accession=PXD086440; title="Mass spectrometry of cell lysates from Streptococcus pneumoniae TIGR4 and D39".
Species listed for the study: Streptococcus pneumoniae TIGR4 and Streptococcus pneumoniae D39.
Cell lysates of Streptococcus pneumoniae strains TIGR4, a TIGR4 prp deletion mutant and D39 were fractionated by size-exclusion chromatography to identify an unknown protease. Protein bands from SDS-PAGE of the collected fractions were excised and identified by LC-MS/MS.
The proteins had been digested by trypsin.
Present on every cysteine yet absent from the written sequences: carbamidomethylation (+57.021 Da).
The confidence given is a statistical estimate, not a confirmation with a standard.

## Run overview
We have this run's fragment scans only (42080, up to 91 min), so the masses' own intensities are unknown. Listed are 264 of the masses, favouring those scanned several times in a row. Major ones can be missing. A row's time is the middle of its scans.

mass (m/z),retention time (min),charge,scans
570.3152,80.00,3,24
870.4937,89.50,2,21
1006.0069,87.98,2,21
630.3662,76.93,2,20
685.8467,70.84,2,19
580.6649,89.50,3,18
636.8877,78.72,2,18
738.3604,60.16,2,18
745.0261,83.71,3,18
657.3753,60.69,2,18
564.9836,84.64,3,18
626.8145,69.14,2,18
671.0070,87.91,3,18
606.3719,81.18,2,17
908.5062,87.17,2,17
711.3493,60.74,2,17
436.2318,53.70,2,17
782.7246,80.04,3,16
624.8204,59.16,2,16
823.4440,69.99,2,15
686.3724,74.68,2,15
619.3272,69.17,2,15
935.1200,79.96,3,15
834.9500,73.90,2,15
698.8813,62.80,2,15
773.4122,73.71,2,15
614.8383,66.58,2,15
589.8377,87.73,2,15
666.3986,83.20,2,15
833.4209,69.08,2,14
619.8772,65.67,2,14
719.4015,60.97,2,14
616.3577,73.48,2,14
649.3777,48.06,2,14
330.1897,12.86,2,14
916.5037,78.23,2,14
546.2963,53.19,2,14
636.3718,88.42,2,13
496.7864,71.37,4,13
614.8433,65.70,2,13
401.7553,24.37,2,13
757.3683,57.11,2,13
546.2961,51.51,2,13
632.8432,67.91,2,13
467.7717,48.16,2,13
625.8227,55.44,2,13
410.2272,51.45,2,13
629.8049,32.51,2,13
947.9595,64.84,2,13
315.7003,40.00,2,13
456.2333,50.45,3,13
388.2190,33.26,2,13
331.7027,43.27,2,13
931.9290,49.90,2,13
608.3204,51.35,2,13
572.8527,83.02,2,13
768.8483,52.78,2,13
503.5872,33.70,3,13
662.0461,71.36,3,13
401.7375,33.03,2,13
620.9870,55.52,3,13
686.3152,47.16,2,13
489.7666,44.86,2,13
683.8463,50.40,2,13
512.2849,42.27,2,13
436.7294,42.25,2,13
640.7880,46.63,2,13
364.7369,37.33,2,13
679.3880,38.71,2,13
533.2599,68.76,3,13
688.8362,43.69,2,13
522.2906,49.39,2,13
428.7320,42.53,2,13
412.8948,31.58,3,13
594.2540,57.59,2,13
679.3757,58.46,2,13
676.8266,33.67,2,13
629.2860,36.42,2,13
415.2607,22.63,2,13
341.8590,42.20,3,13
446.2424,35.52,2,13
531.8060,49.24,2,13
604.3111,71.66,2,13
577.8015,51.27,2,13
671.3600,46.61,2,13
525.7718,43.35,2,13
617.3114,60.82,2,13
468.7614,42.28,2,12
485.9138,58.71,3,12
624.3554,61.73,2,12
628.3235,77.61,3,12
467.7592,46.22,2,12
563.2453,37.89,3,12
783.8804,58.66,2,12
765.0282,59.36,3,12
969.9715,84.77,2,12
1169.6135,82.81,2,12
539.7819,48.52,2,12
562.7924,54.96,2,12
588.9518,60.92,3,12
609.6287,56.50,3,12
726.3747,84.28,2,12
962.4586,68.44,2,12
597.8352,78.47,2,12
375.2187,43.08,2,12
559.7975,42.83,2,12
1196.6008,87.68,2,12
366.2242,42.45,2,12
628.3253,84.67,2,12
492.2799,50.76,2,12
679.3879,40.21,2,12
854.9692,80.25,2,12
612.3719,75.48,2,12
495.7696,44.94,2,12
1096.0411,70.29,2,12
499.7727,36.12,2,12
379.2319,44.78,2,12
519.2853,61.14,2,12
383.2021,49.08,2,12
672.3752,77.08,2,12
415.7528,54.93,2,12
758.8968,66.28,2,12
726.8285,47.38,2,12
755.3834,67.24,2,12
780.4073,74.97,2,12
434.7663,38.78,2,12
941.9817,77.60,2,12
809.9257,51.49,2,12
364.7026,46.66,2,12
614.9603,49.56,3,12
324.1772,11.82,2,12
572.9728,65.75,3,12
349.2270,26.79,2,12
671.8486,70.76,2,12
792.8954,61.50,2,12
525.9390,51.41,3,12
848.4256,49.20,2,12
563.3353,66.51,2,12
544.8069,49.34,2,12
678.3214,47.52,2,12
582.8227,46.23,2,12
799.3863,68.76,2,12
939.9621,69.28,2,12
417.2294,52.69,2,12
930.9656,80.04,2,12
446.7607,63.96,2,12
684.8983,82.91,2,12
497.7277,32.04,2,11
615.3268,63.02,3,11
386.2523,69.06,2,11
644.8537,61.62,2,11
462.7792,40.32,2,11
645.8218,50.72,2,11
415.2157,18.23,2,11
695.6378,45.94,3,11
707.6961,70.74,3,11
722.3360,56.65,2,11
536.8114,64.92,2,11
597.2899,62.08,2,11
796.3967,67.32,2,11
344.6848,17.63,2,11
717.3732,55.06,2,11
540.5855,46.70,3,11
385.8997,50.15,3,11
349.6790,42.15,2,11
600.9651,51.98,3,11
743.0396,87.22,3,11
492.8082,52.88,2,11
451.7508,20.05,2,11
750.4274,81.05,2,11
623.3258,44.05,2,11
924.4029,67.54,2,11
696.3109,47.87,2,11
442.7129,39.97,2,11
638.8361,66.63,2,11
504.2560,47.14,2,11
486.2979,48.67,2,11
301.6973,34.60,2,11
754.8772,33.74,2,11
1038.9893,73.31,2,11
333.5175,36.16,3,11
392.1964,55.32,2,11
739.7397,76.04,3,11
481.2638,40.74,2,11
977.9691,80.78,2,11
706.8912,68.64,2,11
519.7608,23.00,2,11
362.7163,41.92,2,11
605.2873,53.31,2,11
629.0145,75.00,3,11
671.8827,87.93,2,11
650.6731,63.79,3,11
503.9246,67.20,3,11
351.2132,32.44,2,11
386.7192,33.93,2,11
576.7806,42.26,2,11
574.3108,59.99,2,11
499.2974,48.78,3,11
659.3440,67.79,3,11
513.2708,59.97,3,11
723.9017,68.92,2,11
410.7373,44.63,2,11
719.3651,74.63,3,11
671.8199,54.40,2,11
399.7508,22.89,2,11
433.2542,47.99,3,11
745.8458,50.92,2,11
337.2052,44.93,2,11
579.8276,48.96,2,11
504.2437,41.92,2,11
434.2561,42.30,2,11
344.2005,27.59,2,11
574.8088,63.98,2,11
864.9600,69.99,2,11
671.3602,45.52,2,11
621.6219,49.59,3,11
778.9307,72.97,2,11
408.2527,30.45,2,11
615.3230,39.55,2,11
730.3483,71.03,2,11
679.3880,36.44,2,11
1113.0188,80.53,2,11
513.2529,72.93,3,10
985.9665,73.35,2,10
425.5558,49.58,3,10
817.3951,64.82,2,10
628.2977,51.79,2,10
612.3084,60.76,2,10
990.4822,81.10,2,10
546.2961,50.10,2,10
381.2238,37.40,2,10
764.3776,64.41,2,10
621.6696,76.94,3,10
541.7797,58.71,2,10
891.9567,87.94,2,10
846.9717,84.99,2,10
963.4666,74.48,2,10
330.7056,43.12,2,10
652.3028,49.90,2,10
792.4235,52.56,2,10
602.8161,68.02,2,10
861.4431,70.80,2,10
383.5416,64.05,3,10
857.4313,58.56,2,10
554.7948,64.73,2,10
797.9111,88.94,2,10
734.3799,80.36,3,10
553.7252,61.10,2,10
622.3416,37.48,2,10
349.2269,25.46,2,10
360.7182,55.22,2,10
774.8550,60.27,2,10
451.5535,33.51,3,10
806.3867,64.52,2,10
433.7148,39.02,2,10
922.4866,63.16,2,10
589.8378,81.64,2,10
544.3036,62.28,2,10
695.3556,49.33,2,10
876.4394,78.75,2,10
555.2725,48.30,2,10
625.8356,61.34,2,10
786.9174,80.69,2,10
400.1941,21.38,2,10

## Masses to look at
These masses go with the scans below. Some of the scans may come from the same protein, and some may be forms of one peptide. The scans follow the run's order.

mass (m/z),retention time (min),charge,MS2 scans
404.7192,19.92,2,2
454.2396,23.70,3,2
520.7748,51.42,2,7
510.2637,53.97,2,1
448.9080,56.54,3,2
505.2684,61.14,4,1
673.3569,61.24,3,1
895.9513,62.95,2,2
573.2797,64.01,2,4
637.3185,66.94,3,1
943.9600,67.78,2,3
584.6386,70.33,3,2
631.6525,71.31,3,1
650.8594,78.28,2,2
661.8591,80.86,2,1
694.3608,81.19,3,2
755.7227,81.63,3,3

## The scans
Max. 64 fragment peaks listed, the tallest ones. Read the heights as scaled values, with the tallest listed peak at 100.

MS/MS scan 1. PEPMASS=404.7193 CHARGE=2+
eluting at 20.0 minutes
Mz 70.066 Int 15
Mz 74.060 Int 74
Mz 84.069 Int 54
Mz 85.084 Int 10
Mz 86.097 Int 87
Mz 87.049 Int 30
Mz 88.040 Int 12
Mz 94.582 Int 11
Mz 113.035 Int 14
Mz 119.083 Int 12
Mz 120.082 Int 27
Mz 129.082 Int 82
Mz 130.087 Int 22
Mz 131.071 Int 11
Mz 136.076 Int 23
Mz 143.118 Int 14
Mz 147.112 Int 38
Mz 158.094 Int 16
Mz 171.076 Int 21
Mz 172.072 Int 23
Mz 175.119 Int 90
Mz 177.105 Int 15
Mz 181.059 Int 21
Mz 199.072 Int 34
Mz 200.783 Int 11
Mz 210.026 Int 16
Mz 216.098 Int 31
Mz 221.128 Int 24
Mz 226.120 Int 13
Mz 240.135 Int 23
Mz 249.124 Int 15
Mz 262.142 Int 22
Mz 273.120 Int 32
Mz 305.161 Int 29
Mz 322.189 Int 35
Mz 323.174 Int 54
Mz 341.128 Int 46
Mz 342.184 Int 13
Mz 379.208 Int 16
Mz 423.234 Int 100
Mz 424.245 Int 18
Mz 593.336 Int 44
Proposed peptide: TNGITFR (prob. 0.99)
Fragment assignments: 74.060 -> a1 | 86.097 -> Imm-L/I | 120.082 -> Imm-F | 158.094 -> y1-NH3 | 172.072 -> internal-NG | 175.119 -> y1 | 199.072 -> b2-NH3 | 216.098 -> b2 | 221.128 -> internal-TF-CO | 249.124 -> internal-TF | 273.120 -> b3 | 305.161 -> y2-NH3 | 322.189 -> y2 | 423.234 -> y3 | 593.336 -> y5

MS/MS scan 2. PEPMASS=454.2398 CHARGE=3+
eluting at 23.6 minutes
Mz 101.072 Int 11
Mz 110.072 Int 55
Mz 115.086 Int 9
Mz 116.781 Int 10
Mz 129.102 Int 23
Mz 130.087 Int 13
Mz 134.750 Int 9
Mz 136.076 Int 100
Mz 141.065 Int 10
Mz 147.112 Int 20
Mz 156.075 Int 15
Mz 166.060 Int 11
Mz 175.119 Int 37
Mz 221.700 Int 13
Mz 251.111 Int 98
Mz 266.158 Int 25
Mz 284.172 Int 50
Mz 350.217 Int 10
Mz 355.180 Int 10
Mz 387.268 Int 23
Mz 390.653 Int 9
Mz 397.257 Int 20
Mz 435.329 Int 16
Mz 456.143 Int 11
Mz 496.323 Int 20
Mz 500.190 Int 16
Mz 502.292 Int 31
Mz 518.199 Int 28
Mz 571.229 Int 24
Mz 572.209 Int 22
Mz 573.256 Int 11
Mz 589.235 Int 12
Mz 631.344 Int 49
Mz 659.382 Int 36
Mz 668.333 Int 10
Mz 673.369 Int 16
Proposed peptide: QQM(ox)NALYVIHK (prob. 0.99)
Fragment assignments: 101.072 -> a1 | 110.072 -> Imm-H | 129.102 -> y1-H2O | 130.087 -> y1-NH3 | 136.076 -> Imm-Y | 147.112 -> y1 | 266.158 -> y2-H2O | 284.172 -> y2 | 350.217 -> internal-VIH | 397.257 -> y3 | 496.323 -> y4 | 500.190 -> b4-H2O | 518.199 -> b4 | 571.229 -> b5-H2O | 572.209 -> b5-NH3 | 589.235 -> b5 | 659.382 -> y5

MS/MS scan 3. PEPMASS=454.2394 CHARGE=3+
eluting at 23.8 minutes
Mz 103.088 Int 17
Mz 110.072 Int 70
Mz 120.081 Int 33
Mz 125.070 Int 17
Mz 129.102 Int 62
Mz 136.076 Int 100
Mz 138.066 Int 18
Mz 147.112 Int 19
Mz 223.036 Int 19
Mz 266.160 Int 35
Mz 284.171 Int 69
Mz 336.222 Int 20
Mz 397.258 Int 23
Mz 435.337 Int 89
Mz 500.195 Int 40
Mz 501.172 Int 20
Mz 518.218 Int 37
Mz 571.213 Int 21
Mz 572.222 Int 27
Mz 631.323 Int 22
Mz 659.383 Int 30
Same precursor as scan 2 and at about the same time. Shared peaks include scan 2's y1, y2, y3 and y5.
Proposed peptide: QQM(ox)NALYVIHK (prob. 0.90)
Fragment assignments: 110.072 -> Imm-H | 129.102 -> y1-H2O | 136.076 -> Imm-Y | 147.112 -> y1 | 266.160 -> y2-H2O | 284.171 -> y2 | 397.258 -> y3 | 500.195 -> b4-H2O | 501.172 -> b4-NH3 | 572.222 -> b5-NH3 | 659.383 -> y5

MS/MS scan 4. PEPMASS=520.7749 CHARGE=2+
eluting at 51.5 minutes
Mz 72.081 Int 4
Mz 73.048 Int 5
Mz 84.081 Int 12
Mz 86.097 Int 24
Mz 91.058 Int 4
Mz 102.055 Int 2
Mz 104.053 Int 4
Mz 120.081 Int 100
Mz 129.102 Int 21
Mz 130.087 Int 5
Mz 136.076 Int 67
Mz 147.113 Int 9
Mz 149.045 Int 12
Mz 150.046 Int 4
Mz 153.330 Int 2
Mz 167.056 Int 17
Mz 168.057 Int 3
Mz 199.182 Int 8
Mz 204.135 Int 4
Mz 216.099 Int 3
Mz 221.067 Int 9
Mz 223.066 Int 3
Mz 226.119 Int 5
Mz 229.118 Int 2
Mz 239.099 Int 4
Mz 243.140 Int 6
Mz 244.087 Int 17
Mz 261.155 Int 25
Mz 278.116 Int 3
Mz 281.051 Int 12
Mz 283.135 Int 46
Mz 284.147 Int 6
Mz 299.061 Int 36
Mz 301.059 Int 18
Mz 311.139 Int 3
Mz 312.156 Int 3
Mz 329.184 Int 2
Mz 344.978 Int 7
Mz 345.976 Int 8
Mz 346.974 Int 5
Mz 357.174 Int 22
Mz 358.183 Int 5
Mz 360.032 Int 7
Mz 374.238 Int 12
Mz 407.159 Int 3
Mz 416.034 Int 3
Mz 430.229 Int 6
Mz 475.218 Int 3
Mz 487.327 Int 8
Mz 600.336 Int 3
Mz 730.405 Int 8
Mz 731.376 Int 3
Proposed peptide: FYNELINK (prob. 0.80); or none of these (prob. 0.20)
Fragment assignments: 84.081 -> Imm-K-NH3 | 86.097 -> Imm-L/I | 102.055 -> Imm-E | 120.081 -> Imm-F | 129.102 -> y1-H2O | 130.087 -> y1-NH3 | 136.076 -> Imm-Y | 147.113 -> y1 | 261.155 -> y2 | 278.116 -> internal-YN | 311.139 -> b2 | 357.174 -> internal-NEL | 374.238 -> y3 | 487.327 -> y4 | 730.405 -> y6

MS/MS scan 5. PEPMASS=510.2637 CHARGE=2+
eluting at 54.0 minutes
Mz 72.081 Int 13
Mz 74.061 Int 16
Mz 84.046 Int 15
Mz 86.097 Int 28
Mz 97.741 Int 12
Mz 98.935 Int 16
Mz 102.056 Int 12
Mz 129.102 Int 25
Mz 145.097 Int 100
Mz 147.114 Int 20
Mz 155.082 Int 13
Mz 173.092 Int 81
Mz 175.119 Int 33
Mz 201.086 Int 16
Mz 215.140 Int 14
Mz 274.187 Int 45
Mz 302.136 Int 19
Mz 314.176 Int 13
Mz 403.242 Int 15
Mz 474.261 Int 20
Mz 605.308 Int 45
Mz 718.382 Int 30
Proposed peptide: TAELMAEVR (prob. 0.99)
Fragment assignments: 72.081 -> Imm-V | 74.061 -> a1 | 86.097 -> Imm-L/I | 102.056 -> Imm-E | 145.097 -> a2 | 155.082 -> b2-H2O | 173.092 -> b2 | 175.119 -> y1 | 201.086 -> internal-AE | 274.187 -> y2 | 302.136 -> b3 | 474.261 -> y4 | 605.308 -> y5 | 718.382 -> y6

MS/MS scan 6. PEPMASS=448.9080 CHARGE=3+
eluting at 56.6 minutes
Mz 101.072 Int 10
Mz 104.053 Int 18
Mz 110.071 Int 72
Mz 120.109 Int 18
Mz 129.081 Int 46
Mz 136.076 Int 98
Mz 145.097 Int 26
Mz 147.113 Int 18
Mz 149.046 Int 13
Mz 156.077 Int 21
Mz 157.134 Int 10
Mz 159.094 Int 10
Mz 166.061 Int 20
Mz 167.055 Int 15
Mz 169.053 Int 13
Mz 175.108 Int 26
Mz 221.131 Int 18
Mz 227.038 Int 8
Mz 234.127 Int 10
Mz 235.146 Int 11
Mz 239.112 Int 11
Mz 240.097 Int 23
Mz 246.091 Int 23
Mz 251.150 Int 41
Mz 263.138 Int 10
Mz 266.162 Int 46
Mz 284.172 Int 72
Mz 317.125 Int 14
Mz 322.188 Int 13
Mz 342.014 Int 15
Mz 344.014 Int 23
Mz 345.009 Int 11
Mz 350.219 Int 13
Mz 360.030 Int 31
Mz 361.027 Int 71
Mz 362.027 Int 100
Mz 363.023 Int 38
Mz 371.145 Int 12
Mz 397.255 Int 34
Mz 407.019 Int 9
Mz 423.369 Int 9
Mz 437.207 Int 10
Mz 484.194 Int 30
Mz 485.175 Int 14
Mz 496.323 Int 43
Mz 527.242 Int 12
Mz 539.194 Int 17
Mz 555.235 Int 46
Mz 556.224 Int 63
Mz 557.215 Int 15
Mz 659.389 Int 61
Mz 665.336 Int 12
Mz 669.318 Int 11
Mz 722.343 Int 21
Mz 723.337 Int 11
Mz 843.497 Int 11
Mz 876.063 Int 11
Against scan 3, the neutral mass is about 15.99 Da lighter. Recurring here: scan 3's y1, y2, y3 and y5.
Proposed peptide: QQMNALYVIHK (prob. 0.99)
Fragment assignments: 101.072 -> a1 | 104.053 -> Imm-M | 110.071 -> Imm-H | 136.076 -> Imm-Y | 147.113 -> y1 | 239.112 -> b2-H2O | 240.097 -> b2-NH3 | 246.091 -> internal-MN | 251.150 -> internal-IH | 263.138 -> internal-YV | 266.162 -> y2-H2O | 284.172 -> y2 | 317.125 -> internal-MNA | 350.219 -> internal-VIH | 397.255 -> y3 | 484.194 -> b4-H2O | 496.323 -> y4 | 555.235 -> b5-H2O | 659.389 -> y5

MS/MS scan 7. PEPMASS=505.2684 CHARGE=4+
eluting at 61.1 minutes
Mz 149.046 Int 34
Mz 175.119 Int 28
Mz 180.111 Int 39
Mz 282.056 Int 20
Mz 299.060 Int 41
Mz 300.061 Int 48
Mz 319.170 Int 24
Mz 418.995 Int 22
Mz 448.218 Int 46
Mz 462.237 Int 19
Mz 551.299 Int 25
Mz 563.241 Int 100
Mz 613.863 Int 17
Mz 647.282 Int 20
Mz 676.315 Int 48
Proposed peptide: VKAEYKDPAVQIIDESGR (prob. 0.90)
Fragment assignments: 175.119 -> y1 | 319.170 -> y3 | 448.218 -> y4 | 551.299 -> b10++ | 563.241 -> y5 | 676.315 -> y6

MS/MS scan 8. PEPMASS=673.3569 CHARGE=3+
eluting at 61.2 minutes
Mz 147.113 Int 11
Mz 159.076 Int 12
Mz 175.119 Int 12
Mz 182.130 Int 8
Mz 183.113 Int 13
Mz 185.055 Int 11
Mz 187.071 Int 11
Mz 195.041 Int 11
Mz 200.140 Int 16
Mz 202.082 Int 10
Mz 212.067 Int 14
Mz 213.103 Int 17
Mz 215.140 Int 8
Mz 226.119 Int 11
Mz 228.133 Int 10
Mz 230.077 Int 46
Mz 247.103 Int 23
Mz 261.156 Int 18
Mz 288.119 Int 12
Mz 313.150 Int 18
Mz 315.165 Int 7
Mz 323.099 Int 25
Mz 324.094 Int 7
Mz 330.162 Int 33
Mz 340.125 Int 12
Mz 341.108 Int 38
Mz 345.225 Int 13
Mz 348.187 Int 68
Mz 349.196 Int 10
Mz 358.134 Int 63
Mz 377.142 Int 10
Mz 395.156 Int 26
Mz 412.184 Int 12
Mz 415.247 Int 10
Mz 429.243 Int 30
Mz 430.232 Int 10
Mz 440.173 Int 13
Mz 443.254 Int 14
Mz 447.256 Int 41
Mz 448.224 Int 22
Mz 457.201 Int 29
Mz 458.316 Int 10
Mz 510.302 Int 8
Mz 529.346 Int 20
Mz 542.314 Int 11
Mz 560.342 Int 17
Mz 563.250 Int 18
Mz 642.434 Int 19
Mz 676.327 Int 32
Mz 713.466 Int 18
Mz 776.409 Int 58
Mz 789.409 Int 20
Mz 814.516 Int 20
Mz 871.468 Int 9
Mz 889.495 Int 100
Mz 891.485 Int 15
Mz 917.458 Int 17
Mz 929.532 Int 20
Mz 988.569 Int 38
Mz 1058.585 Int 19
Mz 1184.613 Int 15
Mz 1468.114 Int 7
The same neutral mass as scan 7, at another charge and at about the same time. The peaks in common include that scan's y1, y4, y5 and y6.
Proposed peptide: VKAEYKDPAVQIIDESGR (prob. 0.90)
Fragment assignments: 175.119 -> y1 | 448.224 -> y4 | 563.250 -> y5 | 676.327 -> y6 | 789.409 -> y7 | 917.458 -> y8 | 1184.613 -> y11
Likely interfering peptide: DNQVITDIVSNK [z=2] - 147.113 -> y1 | 230.077 -> b2 | 261.156 -> y2 | 348.187 -> y3 | 358.134 -> b3 | 447.256 -> y4 | 457.201 -> b4 | 560.342 -> y5 | 776.409 -> y7 | 889.495 -> y8 | 988.569 -> y9

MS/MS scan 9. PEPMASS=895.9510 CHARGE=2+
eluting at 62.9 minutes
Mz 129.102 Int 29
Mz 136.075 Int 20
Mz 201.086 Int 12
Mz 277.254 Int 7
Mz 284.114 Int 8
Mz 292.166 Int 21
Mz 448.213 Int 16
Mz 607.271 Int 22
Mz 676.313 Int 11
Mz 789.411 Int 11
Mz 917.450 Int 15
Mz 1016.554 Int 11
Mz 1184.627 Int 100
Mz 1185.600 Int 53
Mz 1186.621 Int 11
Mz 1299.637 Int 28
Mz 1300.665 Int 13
Compared with scan 8, this peptide measures about 227.16 Da lighter. Shared peaks include scan 8's y4, y6, y7, y8 and y11.
Proposed peptide: AEYKDPAVQIIDESGR (prob. 0.99)
Fragment assignments: 136.075 -> Imm-Y | 201.086 -> b2 | 292.166 -> internal-YK | 448.213 -> y4 | 607.271 -> b5 | 676.313 -> y6 | 789.411 -> y7 | 917.450 -> y8 | 1016.554 -> y9 | 1184.627 -> y11 | 1299.637 -> y12

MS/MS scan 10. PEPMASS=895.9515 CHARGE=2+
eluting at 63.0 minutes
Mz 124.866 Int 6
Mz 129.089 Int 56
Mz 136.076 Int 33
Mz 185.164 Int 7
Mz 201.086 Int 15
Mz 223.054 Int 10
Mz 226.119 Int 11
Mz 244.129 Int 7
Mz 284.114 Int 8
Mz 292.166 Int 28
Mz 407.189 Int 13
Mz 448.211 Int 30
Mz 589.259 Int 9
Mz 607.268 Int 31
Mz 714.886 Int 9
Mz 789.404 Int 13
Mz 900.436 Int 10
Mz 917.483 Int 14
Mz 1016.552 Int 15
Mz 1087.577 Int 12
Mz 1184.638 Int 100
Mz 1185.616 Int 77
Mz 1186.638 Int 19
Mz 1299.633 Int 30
The same precursor as scan 9 and at about the same time. Recurring here: scan 9's b2, b5, y4, y7, y9, y11 and y12.
Proposed peptide: AEYKDPAVQIIDESGR (prob. 0.99)
Fragment assignments: 136.076 -> Imm-Y | 201.086 -> b2 | 244.129 -> internal-KD | 292.166 -> internal-YK | 407.189 -> internal-YKD | 448.211 -> y4 | 589.259 -> b5-H2O | 607.268 -> b5 | 789.404 -> y7 | 900.436 -> y8-NH3 | 917.483 -> y8 | 1016.552 -> y9 | 1087.577 -> y10 | 1184.638 -> y11 | 1299.633 -> y12

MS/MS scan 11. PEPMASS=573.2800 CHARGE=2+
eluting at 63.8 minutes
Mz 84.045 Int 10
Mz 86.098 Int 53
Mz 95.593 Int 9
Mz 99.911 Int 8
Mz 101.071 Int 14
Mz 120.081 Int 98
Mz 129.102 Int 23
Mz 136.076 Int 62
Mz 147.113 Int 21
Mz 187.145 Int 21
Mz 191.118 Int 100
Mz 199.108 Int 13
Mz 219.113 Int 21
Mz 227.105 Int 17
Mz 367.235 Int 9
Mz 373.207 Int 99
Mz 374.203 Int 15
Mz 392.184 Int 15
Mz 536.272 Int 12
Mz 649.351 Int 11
Proposed peptide: AFYDLYPEK (prob. 0.99)
Fragment assignments: 84.045 -> Imm-E-H2O | 86.098 -> Imm-L/I | 120.081 -> Imm-F | 129.102 -> y1-H2O | 136.076 -> Imm-Y | 147.113 -> y1 | 191.118 -> a2 | 199.108 -> internal-PE-CO | 219.113 -> b2 | 227.105 -> internal-PE | 373.207 -> y3 | 392.184 -> internal-YDL | 536.272 -> y4 | 649.351 -> y5

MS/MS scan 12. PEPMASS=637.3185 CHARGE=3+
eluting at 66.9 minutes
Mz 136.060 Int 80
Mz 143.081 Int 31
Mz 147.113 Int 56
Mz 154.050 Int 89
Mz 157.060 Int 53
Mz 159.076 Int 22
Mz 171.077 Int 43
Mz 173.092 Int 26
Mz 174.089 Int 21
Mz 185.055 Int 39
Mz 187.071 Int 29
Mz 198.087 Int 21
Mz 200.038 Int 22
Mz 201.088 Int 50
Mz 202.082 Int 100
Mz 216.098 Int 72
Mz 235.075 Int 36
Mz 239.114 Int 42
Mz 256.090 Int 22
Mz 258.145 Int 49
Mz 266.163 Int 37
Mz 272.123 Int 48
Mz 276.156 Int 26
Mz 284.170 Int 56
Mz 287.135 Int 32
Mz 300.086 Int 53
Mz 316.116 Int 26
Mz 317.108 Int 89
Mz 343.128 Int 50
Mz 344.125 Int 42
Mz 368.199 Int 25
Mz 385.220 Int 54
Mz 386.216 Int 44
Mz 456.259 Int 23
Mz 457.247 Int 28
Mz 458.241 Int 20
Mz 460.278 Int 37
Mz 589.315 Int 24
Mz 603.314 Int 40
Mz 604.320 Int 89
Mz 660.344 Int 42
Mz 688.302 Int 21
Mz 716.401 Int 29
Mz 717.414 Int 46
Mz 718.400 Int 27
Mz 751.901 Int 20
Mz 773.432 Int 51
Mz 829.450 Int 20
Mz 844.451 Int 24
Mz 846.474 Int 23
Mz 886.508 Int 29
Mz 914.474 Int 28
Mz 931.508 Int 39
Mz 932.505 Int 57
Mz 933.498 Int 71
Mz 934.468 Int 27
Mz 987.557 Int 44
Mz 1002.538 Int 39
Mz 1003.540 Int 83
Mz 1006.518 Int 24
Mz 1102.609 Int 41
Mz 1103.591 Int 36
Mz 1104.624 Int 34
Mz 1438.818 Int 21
Proposed peptide: SM(ox)TAYTNHTILAEALEK at M+1 (prob. 0.99)
Fragment assignments: 147.113 -> y1 | 171.077 -> b2-CH4SO | 235.075 -> b2 | 258.145 -> y2-H2O | 272.123 -> b3-CH4SO | 276.156 -> y2 | 460.278 -> y4 | 589.315 -> y5 | 660.344 -> y6 | 751.901 -> y13++ | 773.432 -> y7 | 886.508 -> y8 | 987.557 -> y9

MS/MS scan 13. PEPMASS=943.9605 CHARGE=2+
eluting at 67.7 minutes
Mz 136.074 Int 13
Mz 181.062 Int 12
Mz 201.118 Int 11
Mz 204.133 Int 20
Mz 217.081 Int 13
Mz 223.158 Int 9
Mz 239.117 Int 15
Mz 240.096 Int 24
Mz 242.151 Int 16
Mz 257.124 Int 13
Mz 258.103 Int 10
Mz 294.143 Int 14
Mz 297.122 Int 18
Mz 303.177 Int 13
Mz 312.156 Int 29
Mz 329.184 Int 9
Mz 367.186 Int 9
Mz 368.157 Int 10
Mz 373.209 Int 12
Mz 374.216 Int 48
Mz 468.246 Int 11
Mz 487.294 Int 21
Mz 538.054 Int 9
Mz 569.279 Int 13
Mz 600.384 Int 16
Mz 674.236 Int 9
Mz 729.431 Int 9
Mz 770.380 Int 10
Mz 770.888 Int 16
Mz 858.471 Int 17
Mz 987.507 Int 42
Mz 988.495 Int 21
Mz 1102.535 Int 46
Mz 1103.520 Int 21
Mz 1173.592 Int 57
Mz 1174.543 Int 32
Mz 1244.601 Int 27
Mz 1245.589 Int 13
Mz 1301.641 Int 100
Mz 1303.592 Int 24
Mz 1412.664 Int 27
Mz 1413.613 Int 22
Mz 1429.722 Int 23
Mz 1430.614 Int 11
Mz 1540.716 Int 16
Proposed peptide: ESIQQGAADEEELIAGAR (prob. 0.99)
Fragment assignments: 217.081 -> b2 | 242.151 -> internal-IQ | 257.124 -> internal-QQ | 303.177 -> y3 | 312.156 -> b3-H2O | 329.184 -> internal-SIQ | 374.216 -> y4 | 487.294 -> y5 | 600.384 -> y6 | 729.431 -> y7 | 770.380 -> y15-H2O++ | 770.888 -> y15-H2O++ isotope | 858.471 -> y8 | 987.507 -> y9 | 1102.535 -> y10 | 1173.592 -> y11 | 1244.601 -> y12 | 1301.641 -> y13 | 1412.664 -> y14-NH3 | 1540.716 -> y15-NH3

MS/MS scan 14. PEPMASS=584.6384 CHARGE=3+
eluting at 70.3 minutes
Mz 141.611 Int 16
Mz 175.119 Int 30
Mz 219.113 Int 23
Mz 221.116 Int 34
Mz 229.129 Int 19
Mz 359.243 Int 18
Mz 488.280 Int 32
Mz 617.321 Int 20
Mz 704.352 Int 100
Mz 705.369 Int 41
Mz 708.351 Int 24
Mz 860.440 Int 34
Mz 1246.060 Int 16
Proposed peptide: GKVM(ox)FEIAGVSEEIAR (prob. 0.90)
Fragment assignments: 175.119 -> y1 | 229.129 -> y2-NH3 | 359.243 -> y3 | 488.280 -> y4 | 617.321 -> y5 | 704.352 -> y6 | 860.440 -> y8

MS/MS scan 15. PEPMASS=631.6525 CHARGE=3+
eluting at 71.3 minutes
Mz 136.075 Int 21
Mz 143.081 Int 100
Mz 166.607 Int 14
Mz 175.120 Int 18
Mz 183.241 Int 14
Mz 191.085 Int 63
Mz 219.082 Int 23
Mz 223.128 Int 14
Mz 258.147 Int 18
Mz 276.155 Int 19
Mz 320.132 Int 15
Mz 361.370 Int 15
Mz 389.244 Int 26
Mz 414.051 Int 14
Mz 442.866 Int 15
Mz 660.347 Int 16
Proposed peptide: SMTAYTNHTILAEALEK (prob. 0.90)
Fragment assignments: 136.075 -> Imm-Y | 191.085 -> a2 | 219.082 -> b2 | 258.147 -> y2-H2O | 276.155 -> y2 | 320.132 -> b3 | 389.244 -> y3 | 660.347 -> y6

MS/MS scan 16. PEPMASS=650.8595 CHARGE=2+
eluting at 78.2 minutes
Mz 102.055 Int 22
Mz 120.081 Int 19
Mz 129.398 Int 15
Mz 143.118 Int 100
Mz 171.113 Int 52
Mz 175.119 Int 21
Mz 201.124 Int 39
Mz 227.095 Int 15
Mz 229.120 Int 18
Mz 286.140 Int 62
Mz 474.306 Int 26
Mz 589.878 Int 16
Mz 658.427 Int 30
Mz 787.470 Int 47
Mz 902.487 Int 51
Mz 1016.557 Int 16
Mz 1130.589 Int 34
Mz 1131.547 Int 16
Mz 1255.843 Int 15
Proposed peptide: GIDLDEAISIVR (prob. 0.99)
Fragment assignments: 102.055 -> Imm-E | 143.118 -> a2 | 171.113 -> b2 | 175.119 -> y1 | 201.124 -> internal-IS | 229.120 -> internal-ID | 286.140 -> b3 | 474.306 -> y4 | 658.427 -> y6 | 787.470 -> y7 | 902.487 -> y8

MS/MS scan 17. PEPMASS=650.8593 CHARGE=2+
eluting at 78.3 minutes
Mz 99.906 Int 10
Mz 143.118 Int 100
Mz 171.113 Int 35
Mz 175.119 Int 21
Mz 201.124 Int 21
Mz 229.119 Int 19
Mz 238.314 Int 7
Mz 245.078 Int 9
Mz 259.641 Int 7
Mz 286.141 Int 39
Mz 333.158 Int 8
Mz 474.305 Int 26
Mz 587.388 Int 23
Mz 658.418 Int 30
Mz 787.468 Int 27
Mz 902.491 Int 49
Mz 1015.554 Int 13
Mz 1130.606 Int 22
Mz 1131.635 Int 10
The same precursor as scan 16 and at about the same time. Shared peaks include that scan's b2, b3, y1, y4, y6, y7 and y8.
Proposed peptide: GIDLDEAISIVR (prob. 0.99)
Fragment assignments: 143.118 -> a2 | 171.113 -> b2 | 175.119 -> y1 | 201.124 -> internal-IS | 229.119 -> internal-ID | 245.078 -> internal-DE | 286.141 -> b3 | 474.305 -> y4 | 587.388 -> y5 | 658.418 -> y6 | 787.468 -> y7 | 902.491 -> y8 | 1130.606 -> y10

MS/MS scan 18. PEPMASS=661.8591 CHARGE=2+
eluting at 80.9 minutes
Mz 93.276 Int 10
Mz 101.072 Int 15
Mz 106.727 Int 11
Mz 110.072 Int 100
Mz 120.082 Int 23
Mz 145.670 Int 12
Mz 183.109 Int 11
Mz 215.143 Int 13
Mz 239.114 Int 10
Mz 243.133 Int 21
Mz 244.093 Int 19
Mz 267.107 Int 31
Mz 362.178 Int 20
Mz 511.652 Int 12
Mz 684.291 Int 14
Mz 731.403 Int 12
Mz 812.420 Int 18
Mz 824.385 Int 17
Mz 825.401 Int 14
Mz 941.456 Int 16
Proposed peptide: HELVYGLEHLL (prob. 0.90)
Fragment assignments: 110.072 -> Imm-H | 239.114 -> a2 | 243.133 -> internal-EL | 267.107 -> b2 | 362.178 -> b3-H2O | 812.420 -> b7 | 941.456 -> b8

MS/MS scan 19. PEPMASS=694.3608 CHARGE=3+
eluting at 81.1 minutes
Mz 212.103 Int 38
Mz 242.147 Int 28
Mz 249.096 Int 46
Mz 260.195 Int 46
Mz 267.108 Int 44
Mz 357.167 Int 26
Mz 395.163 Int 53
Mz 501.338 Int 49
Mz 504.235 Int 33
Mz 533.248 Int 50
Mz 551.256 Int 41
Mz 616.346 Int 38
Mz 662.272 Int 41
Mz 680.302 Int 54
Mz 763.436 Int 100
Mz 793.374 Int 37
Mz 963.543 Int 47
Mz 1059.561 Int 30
Proposed peptide: EHQGVEINPNSIFDIQIK (prob. 0.99)
Fragment assignments: 212.103 -> internal-NP | 242.147 -> internal-IQ | 249.096 -> b2-H2O | 260.195 -> y2 | 267.108 -> b2 | 395.163 -> b3 | 501.338 -> y4 | 533.248 -> b5-H2O | 551.256 -> b5 | 680.302 -> b6 | 763.436 -> y6 | 793.374 -> b7 | 963.543 -> y8

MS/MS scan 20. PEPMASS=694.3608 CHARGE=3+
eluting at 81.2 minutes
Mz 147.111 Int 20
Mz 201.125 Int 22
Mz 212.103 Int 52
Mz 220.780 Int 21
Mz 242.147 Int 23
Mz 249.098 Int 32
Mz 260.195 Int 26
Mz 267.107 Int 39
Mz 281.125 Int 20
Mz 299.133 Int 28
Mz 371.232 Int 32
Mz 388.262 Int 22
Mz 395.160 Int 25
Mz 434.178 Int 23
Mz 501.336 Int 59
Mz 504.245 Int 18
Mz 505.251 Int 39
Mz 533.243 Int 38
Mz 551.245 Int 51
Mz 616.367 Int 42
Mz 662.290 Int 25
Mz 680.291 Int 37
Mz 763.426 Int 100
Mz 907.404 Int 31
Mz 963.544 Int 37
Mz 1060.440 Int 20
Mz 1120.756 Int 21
Same precursor as scan 19 and at about the same time. Recurring here: scan 19's b2, b3, b6, y2, y4, y6 and y8.
Proposed peptide: EHQGVEINPNSIFDIQIK (prob. 0.99)
Fragment assignments: 147.111 -> y1 | 212.103 -> internal-NP | 242.147 -> internal-IQ | 249.098 -> b2-H2O | 260.195 -> y2 | 267.107 -> b2 | 281.125 -> internal-PNS-H2O | 299.133 -> internal-PNS | 371.232 -> y3-NH3 | 395.160 -> b3 | 434.178 -> b4-H2O | 501.336 -> y4 | 504.245 -> internal-FDIQ | 533.243 -> b5-H2O | 551.245 -> b10-NH3++ | 616.367 -> y5 | 662.290 -> b6-H2O | 680.291 -> b6 | 763.426 -> y6 | 907.404 -> b8 | 963.544 -> y8

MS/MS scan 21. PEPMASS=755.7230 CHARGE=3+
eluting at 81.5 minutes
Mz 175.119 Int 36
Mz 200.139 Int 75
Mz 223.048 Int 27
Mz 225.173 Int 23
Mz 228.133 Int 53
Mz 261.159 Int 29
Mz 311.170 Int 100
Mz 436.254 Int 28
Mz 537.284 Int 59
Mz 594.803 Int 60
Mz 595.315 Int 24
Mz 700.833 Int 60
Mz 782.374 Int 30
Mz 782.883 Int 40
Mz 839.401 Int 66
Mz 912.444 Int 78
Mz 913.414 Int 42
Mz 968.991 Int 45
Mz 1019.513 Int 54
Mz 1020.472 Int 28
Proposed peptide: NLTLFLYPDDSDRQGELLR (prob. 0.99)
Fragment assignments: 175.119 -> y1 | 200.139 -> a2 | 228.133 -> b2 | 261.159 -> internal-LF | 311.170 -> b3-H2O | 436.254 -> y7++ | 537.284 -> y9++ | 594.803 -> y10++ | 700.833 -> y12++ | 782.374 -> y13++ | 782.883 -> y13++ isotope | 912.444 -> y15++ | 968.991 -> y16++ | 1019.513 -> y17++

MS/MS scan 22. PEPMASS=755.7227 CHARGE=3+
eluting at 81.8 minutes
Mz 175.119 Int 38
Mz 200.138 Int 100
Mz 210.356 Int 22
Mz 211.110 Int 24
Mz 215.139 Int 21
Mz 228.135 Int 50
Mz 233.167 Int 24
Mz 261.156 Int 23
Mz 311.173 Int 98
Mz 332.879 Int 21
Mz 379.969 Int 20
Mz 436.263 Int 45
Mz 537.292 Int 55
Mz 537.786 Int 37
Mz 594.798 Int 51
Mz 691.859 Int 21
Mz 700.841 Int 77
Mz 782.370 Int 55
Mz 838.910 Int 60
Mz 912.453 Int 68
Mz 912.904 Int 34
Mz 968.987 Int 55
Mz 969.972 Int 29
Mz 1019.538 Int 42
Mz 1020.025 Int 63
Same precursor as scan 21 and at about the same time. Shared peaks include that scan's y1, y7++, y9++, y10++, y12++, y13++, y15++ and y16++.
Proposed peptide: NLTLFLYPDDSDRQGELLR (prob. 0.99)
Fragment assignments: 175.119 -> y1 | 200.138 -> a2 | 211.110 -> b2-NH3 | 215.139 -> internal-LT | 228.135 -> b2 | 311.173 -> b3-H2O | 436.263 -> y7++ | 537.292 -> y9++ | 594.798 -> y10++ | 700.841 -> y12++ | 782.370 -> y13++ | 838.910 -> y14++ | 912.453 -> y15++ | 968.987 -> y16++

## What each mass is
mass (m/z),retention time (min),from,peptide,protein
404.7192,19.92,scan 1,TNGITFR,malP
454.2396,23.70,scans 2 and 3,QQM(ox)NALYVIHK,malP
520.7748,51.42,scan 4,FYNELINK (uncertain),"malP, if the peptide is right"
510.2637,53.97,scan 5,TAELMAEVR,dapB
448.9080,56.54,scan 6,QQMNALYVIHK,malP
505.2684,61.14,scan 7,VKAEYKDPAVQIIDESGR,malP
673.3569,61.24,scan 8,VKAEYKDPAVQIIDESGR,malP
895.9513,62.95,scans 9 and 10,AEYKDPAVQIIDESGR,malP
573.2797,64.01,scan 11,AFYDLYPEK,malP
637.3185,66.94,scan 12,SM(ox)TAYTNHTILAEALEK at M+1,malP
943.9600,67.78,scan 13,ESIQQGAADEEELIAGAR,dapB
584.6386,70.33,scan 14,GKVM(ox)FEIAGVSEEIAR,rplP
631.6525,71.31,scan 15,SMTAYTNHTILAEALEK,malP
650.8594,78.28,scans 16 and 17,GIDLDEAISIVR,malP
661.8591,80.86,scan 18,HELVYGLEHLL,dapB
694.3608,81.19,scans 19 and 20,EHQGVEINPNSIFDIQIK,malP
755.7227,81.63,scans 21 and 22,NLTLFLYPDDSDRQGELLR,malP

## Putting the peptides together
- Scans 1, 2, 3, 6, 7, 8, 9, 10, 11, 12, 15, 16, 17, 19, 20, 21 and 22: 9 peptides of Maltodextrin phosphorylase (malP, P29849). These scans cover residues 218-236, 293-321, 345-362, 394-402, 407-413, 475-492 and 500-510 of its 752 residues. Scan 4 may belong here too.
- Scans 5, 13 and 18: 3 peptides of 4-hydroxy-tetrahydrodipicolinate reductase (dapB, Q04JJ1). These scans cover residues 160-186 and 245-255 of its 255 residues.